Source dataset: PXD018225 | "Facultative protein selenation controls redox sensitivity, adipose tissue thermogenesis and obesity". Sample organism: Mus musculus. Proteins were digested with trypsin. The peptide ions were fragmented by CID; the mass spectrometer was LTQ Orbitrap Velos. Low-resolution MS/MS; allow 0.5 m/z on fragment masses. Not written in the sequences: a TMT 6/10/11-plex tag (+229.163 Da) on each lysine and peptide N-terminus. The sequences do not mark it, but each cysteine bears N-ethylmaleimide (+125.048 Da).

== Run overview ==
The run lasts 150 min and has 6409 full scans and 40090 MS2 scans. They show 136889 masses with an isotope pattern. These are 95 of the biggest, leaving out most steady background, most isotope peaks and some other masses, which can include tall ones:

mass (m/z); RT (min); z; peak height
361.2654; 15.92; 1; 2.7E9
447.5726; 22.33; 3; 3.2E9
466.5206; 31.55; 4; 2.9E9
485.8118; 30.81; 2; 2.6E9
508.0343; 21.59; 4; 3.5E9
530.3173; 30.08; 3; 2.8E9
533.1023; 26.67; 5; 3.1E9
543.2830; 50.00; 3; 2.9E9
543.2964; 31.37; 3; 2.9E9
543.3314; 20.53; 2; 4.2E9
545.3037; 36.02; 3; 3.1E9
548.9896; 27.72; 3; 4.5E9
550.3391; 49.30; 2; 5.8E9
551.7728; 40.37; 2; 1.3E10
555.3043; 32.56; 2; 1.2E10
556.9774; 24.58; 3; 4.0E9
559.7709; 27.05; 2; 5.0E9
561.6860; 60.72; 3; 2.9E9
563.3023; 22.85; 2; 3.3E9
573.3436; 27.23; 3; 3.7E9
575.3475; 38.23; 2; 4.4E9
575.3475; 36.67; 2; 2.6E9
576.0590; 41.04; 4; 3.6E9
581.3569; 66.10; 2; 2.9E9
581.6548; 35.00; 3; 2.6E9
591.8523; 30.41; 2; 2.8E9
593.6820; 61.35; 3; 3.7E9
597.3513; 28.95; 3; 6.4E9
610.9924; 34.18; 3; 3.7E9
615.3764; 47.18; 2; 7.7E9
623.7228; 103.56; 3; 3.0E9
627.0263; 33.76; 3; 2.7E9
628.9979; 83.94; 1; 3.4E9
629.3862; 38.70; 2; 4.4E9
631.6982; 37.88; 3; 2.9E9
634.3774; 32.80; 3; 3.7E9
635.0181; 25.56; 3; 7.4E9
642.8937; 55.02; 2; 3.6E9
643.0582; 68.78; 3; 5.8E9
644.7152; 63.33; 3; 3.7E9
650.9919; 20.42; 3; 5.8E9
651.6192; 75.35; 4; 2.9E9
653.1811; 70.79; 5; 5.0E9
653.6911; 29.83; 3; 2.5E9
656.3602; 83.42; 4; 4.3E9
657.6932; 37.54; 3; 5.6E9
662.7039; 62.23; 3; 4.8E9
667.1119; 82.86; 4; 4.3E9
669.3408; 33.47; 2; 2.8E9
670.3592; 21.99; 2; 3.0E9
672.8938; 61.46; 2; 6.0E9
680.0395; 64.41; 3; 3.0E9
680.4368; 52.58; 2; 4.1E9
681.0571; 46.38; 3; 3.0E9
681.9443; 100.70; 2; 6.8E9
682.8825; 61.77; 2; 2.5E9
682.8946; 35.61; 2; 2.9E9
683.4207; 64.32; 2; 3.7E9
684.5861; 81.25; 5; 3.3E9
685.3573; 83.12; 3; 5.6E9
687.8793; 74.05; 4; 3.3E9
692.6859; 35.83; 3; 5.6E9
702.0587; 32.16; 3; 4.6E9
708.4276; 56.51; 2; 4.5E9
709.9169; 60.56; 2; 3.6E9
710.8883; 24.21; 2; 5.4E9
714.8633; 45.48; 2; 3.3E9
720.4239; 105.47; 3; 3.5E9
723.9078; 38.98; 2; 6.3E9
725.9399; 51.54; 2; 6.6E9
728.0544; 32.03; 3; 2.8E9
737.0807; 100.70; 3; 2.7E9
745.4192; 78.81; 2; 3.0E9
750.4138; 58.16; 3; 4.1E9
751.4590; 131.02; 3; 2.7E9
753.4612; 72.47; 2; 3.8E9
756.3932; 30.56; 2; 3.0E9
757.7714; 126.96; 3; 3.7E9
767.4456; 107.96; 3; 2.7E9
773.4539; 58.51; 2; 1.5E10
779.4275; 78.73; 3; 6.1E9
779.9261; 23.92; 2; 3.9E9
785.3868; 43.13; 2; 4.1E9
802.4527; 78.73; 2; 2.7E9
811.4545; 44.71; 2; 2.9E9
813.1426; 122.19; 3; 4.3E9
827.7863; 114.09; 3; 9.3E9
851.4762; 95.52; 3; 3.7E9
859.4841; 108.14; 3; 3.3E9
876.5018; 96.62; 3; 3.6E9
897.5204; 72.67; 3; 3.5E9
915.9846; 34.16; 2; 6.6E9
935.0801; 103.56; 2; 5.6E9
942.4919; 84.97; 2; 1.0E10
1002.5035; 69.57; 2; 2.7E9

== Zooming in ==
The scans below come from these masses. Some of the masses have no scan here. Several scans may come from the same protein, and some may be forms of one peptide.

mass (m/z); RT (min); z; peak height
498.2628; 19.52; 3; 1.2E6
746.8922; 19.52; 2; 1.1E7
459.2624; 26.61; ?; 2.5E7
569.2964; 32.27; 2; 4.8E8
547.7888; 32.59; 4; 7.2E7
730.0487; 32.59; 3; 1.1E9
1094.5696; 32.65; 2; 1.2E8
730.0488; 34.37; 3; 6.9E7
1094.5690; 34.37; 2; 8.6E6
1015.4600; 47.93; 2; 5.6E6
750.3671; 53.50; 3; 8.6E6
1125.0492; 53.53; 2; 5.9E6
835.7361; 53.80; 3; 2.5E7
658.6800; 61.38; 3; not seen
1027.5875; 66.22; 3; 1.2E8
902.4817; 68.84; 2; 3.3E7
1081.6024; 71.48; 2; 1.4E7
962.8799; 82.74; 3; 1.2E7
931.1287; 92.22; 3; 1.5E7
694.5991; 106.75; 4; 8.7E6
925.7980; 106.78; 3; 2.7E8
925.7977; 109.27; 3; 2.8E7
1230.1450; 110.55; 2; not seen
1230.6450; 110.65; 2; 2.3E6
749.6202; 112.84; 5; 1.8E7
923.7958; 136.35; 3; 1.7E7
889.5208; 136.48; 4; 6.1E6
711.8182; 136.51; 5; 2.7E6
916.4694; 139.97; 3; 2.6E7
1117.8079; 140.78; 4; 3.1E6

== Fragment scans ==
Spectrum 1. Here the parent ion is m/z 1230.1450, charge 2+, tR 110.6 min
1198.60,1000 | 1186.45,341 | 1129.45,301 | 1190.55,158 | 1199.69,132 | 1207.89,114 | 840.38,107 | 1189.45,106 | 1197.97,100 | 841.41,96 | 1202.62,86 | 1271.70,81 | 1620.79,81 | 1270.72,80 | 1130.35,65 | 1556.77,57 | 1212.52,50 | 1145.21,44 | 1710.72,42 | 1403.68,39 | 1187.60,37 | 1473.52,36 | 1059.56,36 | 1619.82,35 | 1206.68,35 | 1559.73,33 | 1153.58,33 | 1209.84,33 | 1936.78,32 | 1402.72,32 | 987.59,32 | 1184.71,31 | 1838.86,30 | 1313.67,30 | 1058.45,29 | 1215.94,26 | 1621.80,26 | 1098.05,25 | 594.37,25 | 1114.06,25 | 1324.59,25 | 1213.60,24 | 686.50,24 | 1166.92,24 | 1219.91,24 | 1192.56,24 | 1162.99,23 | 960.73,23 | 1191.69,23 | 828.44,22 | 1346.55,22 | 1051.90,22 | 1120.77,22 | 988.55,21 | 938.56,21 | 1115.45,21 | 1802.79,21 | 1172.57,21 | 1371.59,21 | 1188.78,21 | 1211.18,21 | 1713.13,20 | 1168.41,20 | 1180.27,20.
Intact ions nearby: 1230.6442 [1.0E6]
Fragment ions: 1270.72 y8 | 1619.82 y11 | 594.37 b3 | 840.38 b5 | 987.59 b6 | 1058.45 b7 | 1189.45 b8 | 1936.78 b14 | 1172.57 b8-17 | 988.55 b6 iso1
Assignment: HNIMDFAMPYFIQVM[+15.9949]K
Estimated probability: 0.90

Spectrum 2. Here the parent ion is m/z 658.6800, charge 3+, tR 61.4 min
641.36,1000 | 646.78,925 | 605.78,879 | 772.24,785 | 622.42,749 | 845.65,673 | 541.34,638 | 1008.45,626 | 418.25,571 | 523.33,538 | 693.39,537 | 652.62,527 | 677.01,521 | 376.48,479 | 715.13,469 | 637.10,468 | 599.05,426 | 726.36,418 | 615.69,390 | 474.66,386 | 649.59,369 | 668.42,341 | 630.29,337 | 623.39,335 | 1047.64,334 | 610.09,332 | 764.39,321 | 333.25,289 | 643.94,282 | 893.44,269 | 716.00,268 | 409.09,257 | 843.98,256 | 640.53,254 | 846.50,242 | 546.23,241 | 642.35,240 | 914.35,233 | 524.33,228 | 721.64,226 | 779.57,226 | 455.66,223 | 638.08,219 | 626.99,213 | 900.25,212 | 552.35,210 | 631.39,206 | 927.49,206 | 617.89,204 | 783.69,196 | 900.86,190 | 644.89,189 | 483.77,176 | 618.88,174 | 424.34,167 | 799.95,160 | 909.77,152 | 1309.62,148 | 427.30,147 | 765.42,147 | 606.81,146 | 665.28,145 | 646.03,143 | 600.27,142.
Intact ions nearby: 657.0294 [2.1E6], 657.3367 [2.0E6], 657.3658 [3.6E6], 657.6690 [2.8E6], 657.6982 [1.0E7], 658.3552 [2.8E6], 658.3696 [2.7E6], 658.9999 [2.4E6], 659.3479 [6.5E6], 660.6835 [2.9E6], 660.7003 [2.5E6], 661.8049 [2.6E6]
Fragment ions: 546.23 y4 | 693.39 y5 | 764.39 y6 | 893.44 y7 | 1008.45 y8 | 1309.62 y11 | 424.34 b2 | 552.35 b3 | 665.28 b4 | 333.25 b4^2 | 427.30 b6^2 | 483.77 b7^2 | 541.34 b8^2 | 605.78 b9^2 | 641.36 b10^2 | 715.13 b11^2 | 779.57 b12^2 | 843.98 b13^2 | 900.86 b14^2 | 652.62 precursor-18^3 | 765.42 y6 iso1
Assignment: GHQLSTLDEAFEELR
Estimated probability: 0.99

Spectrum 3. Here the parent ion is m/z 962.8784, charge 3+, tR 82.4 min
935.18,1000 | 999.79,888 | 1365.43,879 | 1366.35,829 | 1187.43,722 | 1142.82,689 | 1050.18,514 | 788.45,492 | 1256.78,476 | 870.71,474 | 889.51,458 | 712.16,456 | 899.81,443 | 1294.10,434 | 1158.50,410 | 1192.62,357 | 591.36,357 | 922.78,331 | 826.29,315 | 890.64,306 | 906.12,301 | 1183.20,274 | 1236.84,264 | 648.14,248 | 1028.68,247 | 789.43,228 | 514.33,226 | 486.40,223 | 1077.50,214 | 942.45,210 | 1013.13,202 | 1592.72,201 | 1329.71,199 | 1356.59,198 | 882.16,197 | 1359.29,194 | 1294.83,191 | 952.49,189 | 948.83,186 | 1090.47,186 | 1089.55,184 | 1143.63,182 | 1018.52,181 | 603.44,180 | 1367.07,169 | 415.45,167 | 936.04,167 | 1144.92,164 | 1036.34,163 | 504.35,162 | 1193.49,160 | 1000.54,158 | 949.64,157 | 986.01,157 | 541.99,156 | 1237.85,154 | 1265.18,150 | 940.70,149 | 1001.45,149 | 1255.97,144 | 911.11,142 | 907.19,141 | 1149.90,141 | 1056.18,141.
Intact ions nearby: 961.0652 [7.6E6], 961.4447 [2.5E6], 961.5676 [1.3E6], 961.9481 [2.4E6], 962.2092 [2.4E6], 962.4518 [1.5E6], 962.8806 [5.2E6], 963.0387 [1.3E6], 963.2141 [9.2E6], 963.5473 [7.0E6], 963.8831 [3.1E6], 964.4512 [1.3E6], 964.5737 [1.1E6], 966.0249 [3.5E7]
Fragment ions: 504.35 y2 | 603.44 y3 | 788.45 y5 | 889.51 y6 | 1018.52 y7 | 1089.55 y8 | 1592.72 y11 | 1187.43 y16^2 | 1294.10 y18^2 | 514.33 b3 | 541.99 b6^2 | 591.36 b7^2 | 1294.83 b8 | 648.14 b8^2 | 712.16 b9^2 | 826.29 b10^2 | 899.81 b11^2 | 935.18 b12^2 | 999.79 b13^2 | 1050.18 b14^2 | 1142.82 b16^2 | 1192.62 b17^2 | 1255.97 b18^2 | 1000.54 y7-18 | 1183.20 b17-18^2 | 486.40 a3 or y2-18 | 1236.84 y17^2 or y9 | 789.43 y5 iso1 | 890.64 y6 iso1
Assignment: ANVPNKVIQCFAETGQVQK
Estimated probability: 0.99

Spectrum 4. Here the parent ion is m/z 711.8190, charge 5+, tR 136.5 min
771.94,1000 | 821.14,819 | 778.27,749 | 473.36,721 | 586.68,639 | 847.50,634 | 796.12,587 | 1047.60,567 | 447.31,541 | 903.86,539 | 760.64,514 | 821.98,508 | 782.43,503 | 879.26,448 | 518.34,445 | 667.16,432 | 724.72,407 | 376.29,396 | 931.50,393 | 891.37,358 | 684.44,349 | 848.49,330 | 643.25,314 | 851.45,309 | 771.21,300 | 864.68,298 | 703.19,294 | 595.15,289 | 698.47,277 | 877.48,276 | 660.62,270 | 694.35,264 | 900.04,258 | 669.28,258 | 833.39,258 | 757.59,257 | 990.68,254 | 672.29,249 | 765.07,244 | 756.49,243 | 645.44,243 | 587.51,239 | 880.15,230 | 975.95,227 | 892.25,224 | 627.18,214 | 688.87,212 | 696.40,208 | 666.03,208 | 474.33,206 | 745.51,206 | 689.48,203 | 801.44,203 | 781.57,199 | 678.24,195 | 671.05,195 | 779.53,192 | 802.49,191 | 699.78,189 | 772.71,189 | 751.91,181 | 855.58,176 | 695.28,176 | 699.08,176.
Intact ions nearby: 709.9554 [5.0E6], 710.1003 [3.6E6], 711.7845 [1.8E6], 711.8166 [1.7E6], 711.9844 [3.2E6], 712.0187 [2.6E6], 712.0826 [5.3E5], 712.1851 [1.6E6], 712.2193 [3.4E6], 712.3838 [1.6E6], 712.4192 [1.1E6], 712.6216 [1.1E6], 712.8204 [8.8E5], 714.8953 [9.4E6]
Fragment ions: 376.29 y1 | 473.36 y2 | 645.44 y7^2 | 879.26 y12^2 | 672.29 y15^3 | 903.86 y21^3 | 684.44 b4 | 847.50 b5 | 864.68 b13^2 | 900.04 b14^2 | 474.33 y2 iso1 | 848.49 b5 iso1
Assignment: LPMLYPEVIQQVSAPVIASTTQEKPK
Estimated probability: 0.90

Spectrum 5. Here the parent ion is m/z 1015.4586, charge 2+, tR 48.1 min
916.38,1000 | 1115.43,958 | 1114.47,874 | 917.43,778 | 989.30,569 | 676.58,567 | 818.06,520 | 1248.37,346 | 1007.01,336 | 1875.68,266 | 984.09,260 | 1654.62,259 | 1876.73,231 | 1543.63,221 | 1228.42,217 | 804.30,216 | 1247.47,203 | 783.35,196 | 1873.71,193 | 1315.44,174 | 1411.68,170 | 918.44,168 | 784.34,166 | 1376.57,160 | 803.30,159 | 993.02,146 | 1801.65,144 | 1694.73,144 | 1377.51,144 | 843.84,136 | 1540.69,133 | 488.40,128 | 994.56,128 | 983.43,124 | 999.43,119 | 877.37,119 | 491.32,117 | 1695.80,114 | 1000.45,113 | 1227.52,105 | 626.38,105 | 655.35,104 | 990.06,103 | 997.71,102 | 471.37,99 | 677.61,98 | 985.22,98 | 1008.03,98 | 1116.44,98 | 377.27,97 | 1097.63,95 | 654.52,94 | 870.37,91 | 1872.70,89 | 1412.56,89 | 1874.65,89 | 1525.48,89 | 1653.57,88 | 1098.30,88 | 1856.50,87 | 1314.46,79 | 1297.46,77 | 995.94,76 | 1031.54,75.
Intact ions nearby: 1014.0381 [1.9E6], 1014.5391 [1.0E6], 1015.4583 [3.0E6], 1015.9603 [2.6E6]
Fragment ions: 803.30 y6 | 916.38 y7 | 1031.54 y8 | 1247.47 y10 | 1376.57 y11 | 1653.57 y13 | 377.27 b1 | 491.32 b2 | 783.35 b4 | 870.37 b5 | 999.43 b6 | 1114.47 b7 | 1227.52 b8 | 1314.46 b9 | 1297.46 b9-17 | 626.38 a3 | 1377.51 y11 iso1
Assignment: FNYESEDISCPSER
Estimated probability: 0.99

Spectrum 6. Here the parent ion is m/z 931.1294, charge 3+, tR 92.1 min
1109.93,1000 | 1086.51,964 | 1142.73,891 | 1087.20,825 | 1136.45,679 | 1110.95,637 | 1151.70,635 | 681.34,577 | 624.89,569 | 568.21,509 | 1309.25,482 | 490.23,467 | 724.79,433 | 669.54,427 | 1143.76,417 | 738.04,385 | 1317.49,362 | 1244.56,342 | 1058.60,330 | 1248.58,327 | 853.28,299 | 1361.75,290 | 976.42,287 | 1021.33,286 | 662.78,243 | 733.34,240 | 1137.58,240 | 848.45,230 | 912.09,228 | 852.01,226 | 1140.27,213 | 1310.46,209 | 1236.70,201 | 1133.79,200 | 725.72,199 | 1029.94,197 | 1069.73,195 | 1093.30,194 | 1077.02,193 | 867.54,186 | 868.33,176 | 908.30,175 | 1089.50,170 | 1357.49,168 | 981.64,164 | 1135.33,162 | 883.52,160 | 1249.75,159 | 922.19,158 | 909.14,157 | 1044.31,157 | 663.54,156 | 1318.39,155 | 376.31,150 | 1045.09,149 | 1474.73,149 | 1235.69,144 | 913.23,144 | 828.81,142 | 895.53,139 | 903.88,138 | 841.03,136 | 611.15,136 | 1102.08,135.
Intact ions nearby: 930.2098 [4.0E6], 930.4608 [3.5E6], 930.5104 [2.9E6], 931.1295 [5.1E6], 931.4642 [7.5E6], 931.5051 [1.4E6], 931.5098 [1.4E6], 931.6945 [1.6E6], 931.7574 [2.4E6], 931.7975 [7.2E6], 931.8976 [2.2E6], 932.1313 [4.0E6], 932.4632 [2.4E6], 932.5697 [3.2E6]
Fragment ions: 490.23 y4 | 733.34 y7 | 848.45 y8 | 976.42 y9 | 1089.50 y10 | 1317.49 y11 | 828.81 y14^2 | 611.15 b3 | 853.28 b5 | 1248.58 b9 | 624.89 b9^2 | 1361.75 b10 | 1474.73 b11 | 738.04 b11^2 | 852.01 b12^2 | 908.30 b13^2 | 1029.94 b15^2 | 1058.60 b16^2 | 1102.08 b17^2 | 1151.70 b18^2 | 1244.56 b20^2 | 1309.25 b21^2 | 1142.73 b18-18^2 | 1235.69 b20-18^2 | 1249.75 b9 iso1 | 1318.39 y11 iso1
Assignment: AYM[+15.9949]QNPNAIILCIQDGSVDAER
Estimated probability: 0.90

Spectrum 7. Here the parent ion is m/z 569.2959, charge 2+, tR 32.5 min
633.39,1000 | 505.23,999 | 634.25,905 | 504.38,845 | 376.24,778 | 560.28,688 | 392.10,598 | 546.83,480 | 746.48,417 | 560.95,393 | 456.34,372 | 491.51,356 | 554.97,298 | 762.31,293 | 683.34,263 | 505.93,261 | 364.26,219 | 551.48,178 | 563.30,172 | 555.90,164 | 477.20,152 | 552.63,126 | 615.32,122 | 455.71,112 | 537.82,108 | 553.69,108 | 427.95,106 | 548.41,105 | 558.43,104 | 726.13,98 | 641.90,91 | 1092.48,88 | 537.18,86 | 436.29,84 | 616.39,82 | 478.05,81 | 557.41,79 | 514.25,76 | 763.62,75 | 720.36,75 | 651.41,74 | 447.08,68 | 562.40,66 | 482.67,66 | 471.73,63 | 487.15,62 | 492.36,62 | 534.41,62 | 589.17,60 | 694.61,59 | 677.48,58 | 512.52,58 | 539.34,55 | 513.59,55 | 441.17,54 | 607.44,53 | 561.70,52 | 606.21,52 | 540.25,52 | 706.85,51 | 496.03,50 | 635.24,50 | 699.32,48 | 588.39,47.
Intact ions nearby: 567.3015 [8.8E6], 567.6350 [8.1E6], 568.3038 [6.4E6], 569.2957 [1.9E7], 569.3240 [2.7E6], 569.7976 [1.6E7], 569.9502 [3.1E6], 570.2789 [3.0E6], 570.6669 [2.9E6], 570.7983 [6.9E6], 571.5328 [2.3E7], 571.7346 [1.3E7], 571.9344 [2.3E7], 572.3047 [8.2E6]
Fragment ions: no assignments
Assignment: none found

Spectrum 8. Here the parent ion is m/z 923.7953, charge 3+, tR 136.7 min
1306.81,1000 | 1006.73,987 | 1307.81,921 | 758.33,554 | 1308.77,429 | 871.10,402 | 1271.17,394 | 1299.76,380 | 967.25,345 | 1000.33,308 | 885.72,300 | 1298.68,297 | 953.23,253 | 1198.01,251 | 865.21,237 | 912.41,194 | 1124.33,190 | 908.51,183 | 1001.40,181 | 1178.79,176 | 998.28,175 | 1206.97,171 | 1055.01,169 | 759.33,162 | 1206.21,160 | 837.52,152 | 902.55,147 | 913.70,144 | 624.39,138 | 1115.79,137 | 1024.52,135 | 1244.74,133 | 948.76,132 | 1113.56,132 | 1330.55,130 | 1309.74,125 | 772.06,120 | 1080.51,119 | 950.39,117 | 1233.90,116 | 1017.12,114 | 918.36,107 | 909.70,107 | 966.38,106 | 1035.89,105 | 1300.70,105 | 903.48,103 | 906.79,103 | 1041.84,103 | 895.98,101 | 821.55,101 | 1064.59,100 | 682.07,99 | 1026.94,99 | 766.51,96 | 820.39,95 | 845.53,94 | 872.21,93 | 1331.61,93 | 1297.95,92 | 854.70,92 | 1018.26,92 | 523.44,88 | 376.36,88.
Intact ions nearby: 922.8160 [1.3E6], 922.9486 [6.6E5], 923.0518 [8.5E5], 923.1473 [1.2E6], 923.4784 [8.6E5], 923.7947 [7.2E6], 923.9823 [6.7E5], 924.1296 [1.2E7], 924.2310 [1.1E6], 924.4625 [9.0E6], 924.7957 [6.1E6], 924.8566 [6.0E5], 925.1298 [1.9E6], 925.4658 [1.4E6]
Fragment ions: no assignments
Assignment: no peptide assigned

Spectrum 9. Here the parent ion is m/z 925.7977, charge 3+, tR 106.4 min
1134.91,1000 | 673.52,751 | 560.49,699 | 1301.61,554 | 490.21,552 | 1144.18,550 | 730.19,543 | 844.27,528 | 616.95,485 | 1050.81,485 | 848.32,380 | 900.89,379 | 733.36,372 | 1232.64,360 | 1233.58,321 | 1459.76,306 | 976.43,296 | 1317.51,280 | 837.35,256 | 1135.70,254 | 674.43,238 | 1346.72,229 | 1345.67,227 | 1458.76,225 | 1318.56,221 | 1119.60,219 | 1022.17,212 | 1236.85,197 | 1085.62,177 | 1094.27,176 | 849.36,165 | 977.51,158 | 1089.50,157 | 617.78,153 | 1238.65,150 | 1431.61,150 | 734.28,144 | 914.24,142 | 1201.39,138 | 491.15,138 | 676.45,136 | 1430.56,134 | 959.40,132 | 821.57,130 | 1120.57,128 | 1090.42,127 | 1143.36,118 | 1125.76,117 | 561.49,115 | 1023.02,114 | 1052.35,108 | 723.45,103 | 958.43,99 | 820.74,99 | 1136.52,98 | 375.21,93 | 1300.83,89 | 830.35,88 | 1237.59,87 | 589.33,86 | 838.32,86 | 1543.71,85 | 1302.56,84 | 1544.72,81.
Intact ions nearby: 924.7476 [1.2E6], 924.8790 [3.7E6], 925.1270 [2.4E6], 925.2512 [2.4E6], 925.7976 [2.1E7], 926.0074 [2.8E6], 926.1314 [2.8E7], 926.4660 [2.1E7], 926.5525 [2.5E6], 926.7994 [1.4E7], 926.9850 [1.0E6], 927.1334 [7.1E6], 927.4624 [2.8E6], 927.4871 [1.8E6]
Against scan 6, the neutral mass is about 16.00 Da lighter. Shared peaks include that scan's y4, y7, y8, y9, y10 and y11. Moved by the same mass, divided by the ion's charge: scan 6's b5 to 837.35, b9 to 1232.64, b9^2 to 616.95, b10 to 1345.67, b11 to 1458.76.
Fragment ions: 375.21 y3 | 490.21 y4 | 589.33 y5 | 733.36 y7 | 848.32 y8 | 976.43 y9 | 1089.50 y10 | 1317.51 y11 | 1430.56 y12 | 1543.71 y13 | 723.45 b4 | 837.35 b5 | 1119.60 b8 | 560.49 b8^2 | 1232.64 b9 | 616.95 b9^2 | 1345.67 b10 | 673.52 b10^2 | 1458.76 b11 | 730.19 b11^2 | 844.27 b12^2 | 900.89 b13^2 | 1022.17 b15^2 | 1050.81 b16^2 | 1094.27 b17^2 | 1201.39 b19^2 | 1236.85 b20^2 | 1301.61 b21^2 | 830.35 y8-18 | 958.43 y9-18 | 959.40 y9-17 | 491.15 y4 iso1 | 734.28 y7 iso1 | 838.32 b5 iso1 | 849.36 y8 iso1 | 977.51 y9 iso1 | 1090.42 y10 iso1 | 1120.57 b8 iso1 | 1233.58 b9 iso1 | 1318.56 y11 iso1 | 1346.72 b10 iso1 | 1431.61 y12 iso1 | 1544.72 y13 iso1
Assignment: AYMQNPNAIILCIQDGSVDAER
Estimated probability: 0.99

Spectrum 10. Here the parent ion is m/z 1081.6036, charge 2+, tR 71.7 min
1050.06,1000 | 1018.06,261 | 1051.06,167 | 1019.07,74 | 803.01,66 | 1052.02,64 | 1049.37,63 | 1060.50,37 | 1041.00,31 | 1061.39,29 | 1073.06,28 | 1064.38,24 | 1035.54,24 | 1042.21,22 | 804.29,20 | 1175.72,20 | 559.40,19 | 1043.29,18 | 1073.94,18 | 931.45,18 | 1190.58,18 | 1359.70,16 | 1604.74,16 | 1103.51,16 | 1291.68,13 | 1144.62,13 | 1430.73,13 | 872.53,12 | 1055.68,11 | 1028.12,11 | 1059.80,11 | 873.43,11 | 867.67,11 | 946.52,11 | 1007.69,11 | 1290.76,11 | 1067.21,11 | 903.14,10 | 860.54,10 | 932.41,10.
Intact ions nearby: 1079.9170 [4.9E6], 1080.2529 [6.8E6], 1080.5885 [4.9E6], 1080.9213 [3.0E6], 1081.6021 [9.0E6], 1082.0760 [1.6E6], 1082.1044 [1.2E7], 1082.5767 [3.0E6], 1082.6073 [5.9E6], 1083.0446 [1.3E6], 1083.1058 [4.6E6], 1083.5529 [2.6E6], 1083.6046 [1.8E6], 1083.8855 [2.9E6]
Fragment ions: no assignments
Assignment: SVGM[+15.9949]IAGGTGITPM[+15.9949]LQVIR
Estimated probability: 0.60
Not ruled out: anything else, probability 0.40

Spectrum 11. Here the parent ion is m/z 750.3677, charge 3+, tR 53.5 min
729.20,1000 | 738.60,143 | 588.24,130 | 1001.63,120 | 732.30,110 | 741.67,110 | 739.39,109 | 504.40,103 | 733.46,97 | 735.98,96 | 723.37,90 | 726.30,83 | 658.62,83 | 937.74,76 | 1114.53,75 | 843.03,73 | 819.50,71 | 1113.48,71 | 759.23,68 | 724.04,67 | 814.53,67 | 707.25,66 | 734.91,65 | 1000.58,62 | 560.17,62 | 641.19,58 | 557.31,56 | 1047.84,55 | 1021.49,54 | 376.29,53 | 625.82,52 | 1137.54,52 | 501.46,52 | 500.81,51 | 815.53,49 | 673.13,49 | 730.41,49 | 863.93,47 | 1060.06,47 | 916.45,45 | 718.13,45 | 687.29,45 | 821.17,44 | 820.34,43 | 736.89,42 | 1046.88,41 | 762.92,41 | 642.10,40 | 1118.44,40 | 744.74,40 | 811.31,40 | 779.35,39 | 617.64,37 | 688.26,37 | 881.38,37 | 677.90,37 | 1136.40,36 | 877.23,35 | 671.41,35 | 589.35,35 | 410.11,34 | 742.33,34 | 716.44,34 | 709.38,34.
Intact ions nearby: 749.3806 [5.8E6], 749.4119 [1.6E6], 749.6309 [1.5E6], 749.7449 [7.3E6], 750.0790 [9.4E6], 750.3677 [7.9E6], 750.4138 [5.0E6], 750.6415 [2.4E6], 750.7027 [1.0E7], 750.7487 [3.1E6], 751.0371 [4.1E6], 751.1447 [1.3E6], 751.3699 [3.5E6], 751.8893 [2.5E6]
Fragment ions: 376.29 y1 | 504.40 y2 | 732.30 y3 | 819.50 y4 | 1021.49 y6 | 588.24 b3 | 814.53 b5 | 1000.58 b6 | 658.62 b9^2 | 916.45 y5-18 | 589.35 b3 iso1 | 820.34 y4 iso1
Assignment: QETPEWLDSDSCQK
Estimated probability: 0.99

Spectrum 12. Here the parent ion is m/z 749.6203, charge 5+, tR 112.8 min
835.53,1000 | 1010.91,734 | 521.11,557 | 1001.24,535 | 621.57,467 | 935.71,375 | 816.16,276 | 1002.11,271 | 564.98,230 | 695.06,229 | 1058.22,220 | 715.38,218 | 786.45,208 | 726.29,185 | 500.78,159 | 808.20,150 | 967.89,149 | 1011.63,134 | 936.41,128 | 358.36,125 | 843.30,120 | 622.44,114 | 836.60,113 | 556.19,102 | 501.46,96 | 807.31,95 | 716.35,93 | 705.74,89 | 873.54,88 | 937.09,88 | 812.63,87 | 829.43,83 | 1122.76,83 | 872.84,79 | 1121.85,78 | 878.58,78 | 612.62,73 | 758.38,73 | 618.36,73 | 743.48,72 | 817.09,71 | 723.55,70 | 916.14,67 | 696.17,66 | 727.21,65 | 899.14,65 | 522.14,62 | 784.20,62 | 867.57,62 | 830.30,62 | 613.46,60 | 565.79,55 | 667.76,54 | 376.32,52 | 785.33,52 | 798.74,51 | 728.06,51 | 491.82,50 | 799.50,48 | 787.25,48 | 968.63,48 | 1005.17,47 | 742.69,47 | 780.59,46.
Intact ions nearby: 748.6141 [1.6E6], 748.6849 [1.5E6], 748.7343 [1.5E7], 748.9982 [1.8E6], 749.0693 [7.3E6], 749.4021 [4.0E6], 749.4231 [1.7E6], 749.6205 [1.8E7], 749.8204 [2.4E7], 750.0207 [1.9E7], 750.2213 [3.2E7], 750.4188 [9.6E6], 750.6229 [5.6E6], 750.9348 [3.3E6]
Fragment ions: 376.32 y1 | 618.36 y3 | 715.38 y4 | 500.78 y6^2 | 564.98 y7^2 | 621.57 y8^2 | 695.06 y9^2 | 816.16 y11^2 | 521.11 b5^2 | 812.63 b12^2 | 935.71 b14^2 | 1001.24 b15^2 | 1121.85 b17^2 | 967.89 b22^3 | 1010.91 b23^3 | 358.36 y4^2 or y1-18 | 716.35 y4 iso1
Assignment: NLILKPGGSLDGMDMLQNFLQREPNQK
Estimated probability: 0.99

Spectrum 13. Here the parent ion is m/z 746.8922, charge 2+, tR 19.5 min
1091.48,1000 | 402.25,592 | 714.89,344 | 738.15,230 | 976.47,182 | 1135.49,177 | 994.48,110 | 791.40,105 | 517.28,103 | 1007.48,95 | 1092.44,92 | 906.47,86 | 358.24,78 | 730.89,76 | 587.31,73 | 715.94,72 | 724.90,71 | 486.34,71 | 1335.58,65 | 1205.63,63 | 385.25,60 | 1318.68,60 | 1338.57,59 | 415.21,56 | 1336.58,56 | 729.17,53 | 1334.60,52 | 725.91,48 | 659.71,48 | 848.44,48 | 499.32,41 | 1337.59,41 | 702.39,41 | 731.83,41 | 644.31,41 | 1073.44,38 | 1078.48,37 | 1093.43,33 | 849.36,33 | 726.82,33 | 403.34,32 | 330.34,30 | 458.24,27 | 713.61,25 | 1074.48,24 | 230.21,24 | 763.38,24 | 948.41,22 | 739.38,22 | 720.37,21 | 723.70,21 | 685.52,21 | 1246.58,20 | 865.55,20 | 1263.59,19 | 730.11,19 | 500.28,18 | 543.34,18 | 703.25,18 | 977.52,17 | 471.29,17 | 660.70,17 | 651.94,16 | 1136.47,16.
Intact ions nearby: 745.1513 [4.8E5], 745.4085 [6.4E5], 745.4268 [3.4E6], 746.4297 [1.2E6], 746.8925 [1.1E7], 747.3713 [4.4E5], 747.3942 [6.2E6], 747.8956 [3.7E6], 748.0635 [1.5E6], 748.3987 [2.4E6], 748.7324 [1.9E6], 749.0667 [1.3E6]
Fragment ions: 402.25 y3 | 517.28 y4 | 702.39 y6 | 906.47 y8 | 1007.48 y9 | 1078.48 y10 | 1135.49 y11 | 358.24 b1 | 415.21 b2 | 486.34 b3 | 587.31 b4 | 644.31 b5 | 791.40 b6 | 848.44 b7 | 976.47 b8 | 1091.48 b9 | 1205.63 b10 | 1318.68 b11 | 385.25 y3-17 | 499.32 y4-18 | 1073.44 b9-18 | 330.34 a1 | 458.24 a3 | 763.38 a6 | 738.15 precursor-18^2 | 403.34 y3 iso1 | 703.25 y6 iso1 | 977.52 b8 iso1 | 1092.44 b9 iso1 | 1136.47 y11 iso1
Assignment: QGATGFGQN[+0.9840]NIR
Estimated probability: 0.98

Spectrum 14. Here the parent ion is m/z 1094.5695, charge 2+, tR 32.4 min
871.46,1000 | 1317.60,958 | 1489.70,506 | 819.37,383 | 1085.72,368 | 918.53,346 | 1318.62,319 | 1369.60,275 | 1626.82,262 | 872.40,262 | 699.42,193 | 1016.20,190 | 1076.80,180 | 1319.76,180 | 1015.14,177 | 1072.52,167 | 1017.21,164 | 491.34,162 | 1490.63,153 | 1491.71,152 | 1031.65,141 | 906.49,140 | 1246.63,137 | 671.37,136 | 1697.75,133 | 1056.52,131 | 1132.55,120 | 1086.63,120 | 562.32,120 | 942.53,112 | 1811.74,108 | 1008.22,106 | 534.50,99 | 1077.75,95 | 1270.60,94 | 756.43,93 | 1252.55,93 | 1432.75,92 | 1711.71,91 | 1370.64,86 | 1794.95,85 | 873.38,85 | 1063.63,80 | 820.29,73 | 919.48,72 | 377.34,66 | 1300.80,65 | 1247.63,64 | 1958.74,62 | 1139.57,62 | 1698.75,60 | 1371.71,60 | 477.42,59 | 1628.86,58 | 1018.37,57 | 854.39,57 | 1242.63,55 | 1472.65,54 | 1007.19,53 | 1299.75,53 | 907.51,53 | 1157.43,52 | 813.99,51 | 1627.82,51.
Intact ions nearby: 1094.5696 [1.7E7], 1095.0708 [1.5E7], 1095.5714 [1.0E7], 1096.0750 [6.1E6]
Fragment ions: 477.42 y2 | 819.37 y4 | 918.53 y5 | 1031.65 y6 | 1132.55 y7 | 1246.63 y8 | 1317.60 y9 | 1432.75 y10 | 1489.70 y11 | 1626.82 y12 | 813.99 y12^2 | 1697.75 y13 | 1811.74 y14 | 906.49 y14^2 | 377.34 b1 | 491.34 b2 | 562.32 b3 | 699.42 b4 | 756.43 b5 | 871.46 b6 | 942.53 b7 | 1056.52 b8 | 1157.43 b9 | 1270.60 b10 | 1369.60 b11 | 1711.71 b13 | 1299.75 y9-18 | 1300.80 y9-17 | 1472.65 y11-17 | 854.39 b6-17 | 1139.57 b9-18 | 1252.55 b10-18 | 534.50 a3 | 671.37 a4 | 1242.63 a10 | 1794.95 b14-18 or y14-17 | 1085.72 precursor-18^2 | 820.29 y4 iso1 | 872.40 b6 iso1 | 919.48 y5 iso1 | 1247.63 y8 iso1 | 1318.62 y9 iso1 | 1370.64 b11 iso1 | 1490.63 y11 iso1 | 1627.82 y12 iso1 | 1698.75 y13 iso1
Assignment: FNAHGDANTIVCNTK
Estimated probability: 0.99

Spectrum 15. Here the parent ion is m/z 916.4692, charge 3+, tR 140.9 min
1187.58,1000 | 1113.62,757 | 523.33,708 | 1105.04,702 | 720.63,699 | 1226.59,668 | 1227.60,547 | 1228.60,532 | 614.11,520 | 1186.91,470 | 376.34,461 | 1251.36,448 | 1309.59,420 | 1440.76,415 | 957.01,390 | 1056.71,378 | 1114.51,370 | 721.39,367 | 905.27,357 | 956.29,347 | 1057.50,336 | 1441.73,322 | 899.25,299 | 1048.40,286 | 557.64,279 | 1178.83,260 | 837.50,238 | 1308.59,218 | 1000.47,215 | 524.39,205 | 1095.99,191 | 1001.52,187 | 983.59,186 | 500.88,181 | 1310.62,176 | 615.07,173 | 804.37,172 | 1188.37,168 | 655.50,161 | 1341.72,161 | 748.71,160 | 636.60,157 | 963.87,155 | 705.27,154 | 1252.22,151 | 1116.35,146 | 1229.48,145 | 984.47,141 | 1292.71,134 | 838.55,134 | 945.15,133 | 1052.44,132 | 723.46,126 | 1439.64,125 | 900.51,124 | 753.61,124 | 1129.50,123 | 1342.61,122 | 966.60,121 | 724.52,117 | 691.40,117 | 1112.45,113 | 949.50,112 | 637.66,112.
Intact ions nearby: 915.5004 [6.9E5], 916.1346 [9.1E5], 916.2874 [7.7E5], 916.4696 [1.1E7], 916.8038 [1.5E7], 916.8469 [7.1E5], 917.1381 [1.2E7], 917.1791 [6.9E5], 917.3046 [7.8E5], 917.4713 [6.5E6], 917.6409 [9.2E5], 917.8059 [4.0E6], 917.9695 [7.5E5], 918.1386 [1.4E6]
Fragment ions: 376.34 y1 | 523.33 y2 | 636.60 y3 | 723.46 y4 | 837.50 y5 | 966.60 y6 | 1308.59 y8 | 1000.47 b6 | 1113.62 b7 | 1226.59 b8 | 1439.64 b10 | 720.63 b10^2 | 956.29 b13^2 | 1056.71 b15^2 | 1186.91 b17^2 | 949.50 y6-17 | 524.39 y2 iso1 | 838.55 y5 iso1 | 1114.51 b7 iso1 | 1227.60 b8 iso1
Assignment: GQCDLELINVCNENSLFK
Estimated probability: 0.99

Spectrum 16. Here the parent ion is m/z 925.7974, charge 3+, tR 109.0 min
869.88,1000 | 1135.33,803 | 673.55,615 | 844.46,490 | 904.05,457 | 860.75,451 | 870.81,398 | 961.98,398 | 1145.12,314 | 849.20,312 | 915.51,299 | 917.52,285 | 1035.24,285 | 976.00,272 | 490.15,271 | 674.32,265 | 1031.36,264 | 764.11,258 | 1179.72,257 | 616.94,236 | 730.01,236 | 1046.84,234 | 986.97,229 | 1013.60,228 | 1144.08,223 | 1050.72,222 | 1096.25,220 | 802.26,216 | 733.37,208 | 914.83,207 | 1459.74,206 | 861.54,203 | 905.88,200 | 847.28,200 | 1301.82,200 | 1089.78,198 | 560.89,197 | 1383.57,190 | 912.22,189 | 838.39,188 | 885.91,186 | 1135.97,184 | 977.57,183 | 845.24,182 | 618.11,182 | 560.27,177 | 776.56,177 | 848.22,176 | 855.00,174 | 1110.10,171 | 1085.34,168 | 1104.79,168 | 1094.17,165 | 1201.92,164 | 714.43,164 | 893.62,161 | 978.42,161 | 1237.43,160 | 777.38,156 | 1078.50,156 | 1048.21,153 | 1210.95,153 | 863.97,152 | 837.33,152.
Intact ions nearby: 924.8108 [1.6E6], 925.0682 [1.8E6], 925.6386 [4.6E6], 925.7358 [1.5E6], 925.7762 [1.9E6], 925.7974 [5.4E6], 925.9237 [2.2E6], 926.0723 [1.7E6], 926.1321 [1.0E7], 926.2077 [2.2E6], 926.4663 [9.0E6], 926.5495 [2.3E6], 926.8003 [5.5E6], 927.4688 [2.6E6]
The same precursor as scan 9, but 3 min later. Recurring here: that scan's b5, b10^2, b11^2, b16^2, b17^2, y4 and y7.
Fragment ions: 490.15 y4 | 733.37 y7 | 837.33 b5 | 673.55 b10^2 | 730.01 b11^2 | 1050.72 b16^2 | 1094.17 b17^2 | 917.52 b6-17
Assignment: AYMQNPNAIILCIQDGSVDAER
Estimated probability: 0.90

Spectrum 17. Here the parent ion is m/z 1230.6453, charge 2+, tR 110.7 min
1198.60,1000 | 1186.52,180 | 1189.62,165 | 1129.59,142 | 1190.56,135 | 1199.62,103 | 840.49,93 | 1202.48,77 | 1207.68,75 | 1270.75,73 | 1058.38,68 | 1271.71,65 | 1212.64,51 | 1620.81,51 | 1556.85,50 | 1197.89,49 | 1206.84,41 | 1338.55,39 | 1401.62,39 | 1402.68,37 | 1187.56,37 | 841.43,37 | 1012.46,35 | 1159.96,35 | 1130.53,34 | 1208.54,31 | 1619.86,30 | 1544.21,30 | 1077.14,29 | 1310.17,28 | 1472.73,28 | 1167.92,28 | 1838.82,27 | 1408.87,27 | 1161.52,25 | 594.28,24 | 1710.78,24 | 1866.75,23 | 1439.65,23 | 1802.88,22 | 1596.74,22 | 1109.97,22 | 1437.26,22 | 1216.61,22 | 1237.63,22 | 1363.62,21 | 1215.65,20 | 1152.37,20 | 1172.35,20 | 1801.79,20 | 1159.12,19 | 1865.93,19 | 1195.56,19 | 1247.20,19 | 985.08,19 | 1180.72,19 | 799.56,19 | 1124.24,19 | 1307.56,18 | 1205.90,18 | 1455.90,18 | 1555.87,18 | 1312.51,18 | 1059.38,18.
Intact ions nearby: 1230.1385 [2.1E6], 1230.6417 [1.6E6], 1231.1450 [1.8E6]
Fragment ions: 1270.75 y8 | 1472.73 y10 | 1619.86 y11 | 594.28 b3 | 840.49 b5 | 1189.62 b8 | 1596.74 b11 | 841.43 b5 iso1 | 1190.56 b8 iso1 | 1271.71 y8 iso1
Assignment: HNIMDFAMPYFIQVM[+15.9949]K at M+1
Estimated probability: 0.85
Not ruled out: anything else, probability 0.15

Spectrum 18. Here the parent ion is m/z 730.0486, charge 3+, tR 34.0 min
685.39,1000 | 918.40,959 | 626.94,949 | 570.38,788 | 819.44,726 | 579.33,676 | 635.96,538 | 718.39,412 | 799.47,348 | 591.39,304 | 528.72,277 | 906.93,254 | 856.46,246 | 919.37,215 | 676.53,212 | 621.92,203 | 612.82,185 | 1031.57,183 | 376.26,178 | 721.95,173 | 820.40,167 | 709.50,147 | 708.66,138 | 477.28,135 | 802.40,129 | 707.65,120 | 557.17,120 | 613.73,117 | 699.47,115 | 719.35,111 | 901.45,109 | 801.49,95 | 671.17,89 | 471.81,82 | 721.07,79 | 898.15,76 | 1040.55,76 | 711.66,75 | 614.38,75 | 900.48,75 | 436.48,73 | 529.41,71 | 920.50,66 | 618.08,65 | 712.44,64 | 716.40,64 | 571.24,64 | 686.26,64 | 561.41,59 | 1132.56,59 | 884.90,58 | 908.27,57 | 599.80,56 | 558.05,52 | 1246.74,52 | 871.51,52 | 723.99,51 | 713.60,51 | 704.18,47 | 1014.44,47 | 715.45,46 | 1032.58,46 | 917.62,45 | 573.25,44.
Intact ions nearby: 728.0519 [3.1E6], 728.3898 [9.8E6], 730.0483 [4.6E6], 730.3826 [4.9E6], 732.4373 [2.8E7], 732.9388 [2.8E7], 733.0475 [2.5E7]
Same neutral mass as scan 14, in a different charge state, but 2 min later. Recurring here: that scan's b4, b6, y2, y4, y5, y6, y7 and y8.
Fragment ions: 376.26 y1 | 477.28 y2 | 591.39 y3 | 819.44 y4 | 918.40 y5 | 1031.57 y6 | 1132.56 y7 | 1246.74 y8 | 699.47 b4 | 871.51 b6 | 471.81 b7^2 | 528.72 b8^2 | 579.33 b9^2 | 635.96 b10^2 | 685.39 b11^2 | 799.47 b12^2 | 856.46 b13^2 | 573.25 y3-18 | 801.49 y4-18 | 802.40 y4-17 | 900.48 y5-18 | 901.45 y5-17 | 570.38 b9-18^2 | 626.94 b10-18^2 | 676.53 b11-18^2 | 906.93 b14^2 or y14^2 | 820.40 y4 iso1 | 919.37 y5 iso1 | 1032.58 y6 iso1
Assignment: FNAHGDANTIVCNTK
Estimated probability: 0.99

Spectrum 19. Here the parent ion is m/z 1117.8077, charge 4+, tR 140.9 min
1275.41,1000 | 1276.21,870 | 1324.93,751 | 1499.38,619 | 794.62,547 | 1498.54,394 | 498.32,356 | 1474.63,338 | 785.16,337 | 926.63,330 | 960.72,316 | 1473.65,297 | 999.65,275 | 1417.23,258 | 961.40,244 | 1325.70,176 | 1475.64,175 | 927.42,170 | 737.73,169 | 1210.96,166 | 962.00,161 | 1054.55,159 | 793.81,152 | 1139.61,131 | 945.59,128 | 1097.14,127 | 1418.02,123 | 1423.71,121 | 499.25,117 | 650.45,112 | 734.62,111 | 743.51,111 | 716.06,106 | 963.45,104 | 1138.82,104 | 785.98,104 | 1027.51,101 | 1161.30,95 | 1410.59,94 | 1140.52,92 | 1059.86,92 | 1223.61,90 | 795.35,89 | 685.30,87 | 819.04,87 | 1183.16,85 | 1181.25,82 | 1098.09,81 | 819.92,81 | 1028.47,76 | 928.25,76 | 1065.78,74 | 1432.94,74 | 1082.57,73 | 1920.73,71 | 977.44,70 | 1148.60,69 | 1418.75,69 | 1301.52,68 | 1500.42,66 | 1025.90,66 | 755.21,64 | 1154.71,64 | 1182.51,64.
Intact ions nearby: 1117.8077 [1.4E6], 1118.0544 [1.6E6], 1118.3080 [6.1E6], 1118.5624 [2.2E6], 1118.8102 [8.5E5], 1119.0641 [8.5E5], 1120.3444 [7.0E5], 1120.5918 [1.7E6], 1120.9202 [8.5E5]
Fragment ions: 498.32 y4 | 1027.51 y8 | 1473.65 y11 | 819.04 y12^2 | 960.72 y14^2 | 1097.14 y17^2 | 743.51 b13^2 | 793.81 b14^2 | 926.63 b17^2 | 1025.90 b19^2 | 1138.82 b21^2 | 1210.96 b23^2 | 1275.41 b24^2 | 1498.54 b27^2 | 1432.94 y24-18^2 | 1054.55 b8-18 | 499.25 y4 iso1 | 1028.47 y8 iso1 | 1474.63 y11 iso1
Assignment: DADFGTVHGAVSVTPPAPTLLSGEPWYPWYSWQQPPER
Estimated probability: 0.90

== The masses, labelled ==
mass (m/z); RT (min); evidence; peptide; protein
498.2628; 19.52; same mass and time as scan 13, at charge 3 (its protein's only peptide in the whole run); QGATGFGQN[+0.9840]NIR; Hpdl (rests on one peptide)
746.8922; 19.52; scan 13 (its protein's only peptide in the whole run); QGATGFGQN[+0.9840]NIR; Hpdl (rests on one peptide)
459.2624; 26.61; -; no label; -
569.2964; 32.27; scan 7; no label; -
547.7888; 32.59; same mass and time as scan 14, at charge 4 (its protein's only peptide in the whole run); FNAHGDANTIVCNTK; Lgals1 (rests on one peptide)
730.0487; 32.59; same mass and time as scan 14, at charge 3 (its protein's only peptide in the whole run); FNAHGDANTIVCNTK; Lgals1 (rests on one peptide)
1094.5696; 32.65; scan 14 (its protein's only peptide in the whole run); FNAHGDANTIVCNTK; Lgals1 (rests on one peptide)
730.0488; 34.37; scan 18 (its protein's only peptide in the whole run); FNAHGDANTIVCNTK; Lgals1 (rests on one peptide)
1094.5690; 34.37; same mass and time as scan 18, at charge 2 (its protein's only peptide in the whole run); FNAHGDANTIVCNTK; Lgals1 (rests on one peptide)
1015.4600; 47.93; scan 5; FNYESEDISCPSER; Ano6
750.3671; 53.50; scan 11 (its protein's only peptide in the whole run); QETPEWLDSDSCQK; Wdfy2 (rests on one peptide)
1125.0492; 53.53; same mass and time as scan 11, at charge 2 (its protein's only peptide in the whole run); QETPEWLDSDSCQK; Wdfy2 (rests on one peptide)
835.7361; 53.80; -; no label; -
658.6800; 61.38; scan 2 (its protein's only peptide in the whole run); GHQLSTLDEAFEELR; Trim44 (rests on one peptide)
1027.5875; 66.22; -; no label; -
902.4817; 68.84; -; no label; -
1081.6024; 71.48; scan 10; SVGM[+15.9949]IAGGTGITPM[+15.9949]LQVIR (uncertain); Cyb5r3, if the peptide is right
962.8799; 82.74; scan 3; ANVPNKVIQCFAETGQVQK; Cltc
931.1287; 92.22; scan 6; AYM[+15.9949]QNPNAIILCIQDGSVDAER; Opa1
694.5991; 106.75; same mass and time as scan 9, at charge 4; AYMQNPNAIILCIQDGSVDAER; Opa1
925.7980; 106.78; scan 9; AYMQNPNAIILCIQDGSVDAER; Opa1
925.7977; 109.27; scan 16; AYMQNPNAIILCIQDGSVDAER; Opa1
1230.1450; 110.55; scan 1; HNIMDFAMPYFIQVM[+15.9949]K; Cltc
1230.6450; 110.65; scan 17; HNIMDFAMPYFIQVM[+15.9949]K at M+1; Cltc
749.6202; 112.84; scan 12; NLILKPGGSLDGMDMLQNFLQREPNQK; Nln
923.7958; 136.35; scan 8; no label; -
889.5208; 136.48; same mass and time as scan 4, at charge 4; LPMLYPEVIQQVSAPVIASTTQEKPK; Birc6
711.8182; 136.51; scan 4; LPMLYPEVIQQVSAPVIASTTQEKPK; Birc6
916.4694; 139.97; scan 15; GQCDLELINVCNENSLFK; Cltc
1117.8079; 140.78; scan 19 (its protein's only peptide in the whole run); DADFGTVHGAVSVTPPAPTLLSGEPWYPWYSWQQPPER; Mrps18b (rests on one peptide)

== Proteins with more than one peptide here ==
- Scans 1, 3, 15 and 17: 3 peptides of Clathrin heavy chain 1 (Cltc, Q68FD5). These scans cover residues 482-500, 924-941 and 1589-1604 of its 1675 residues.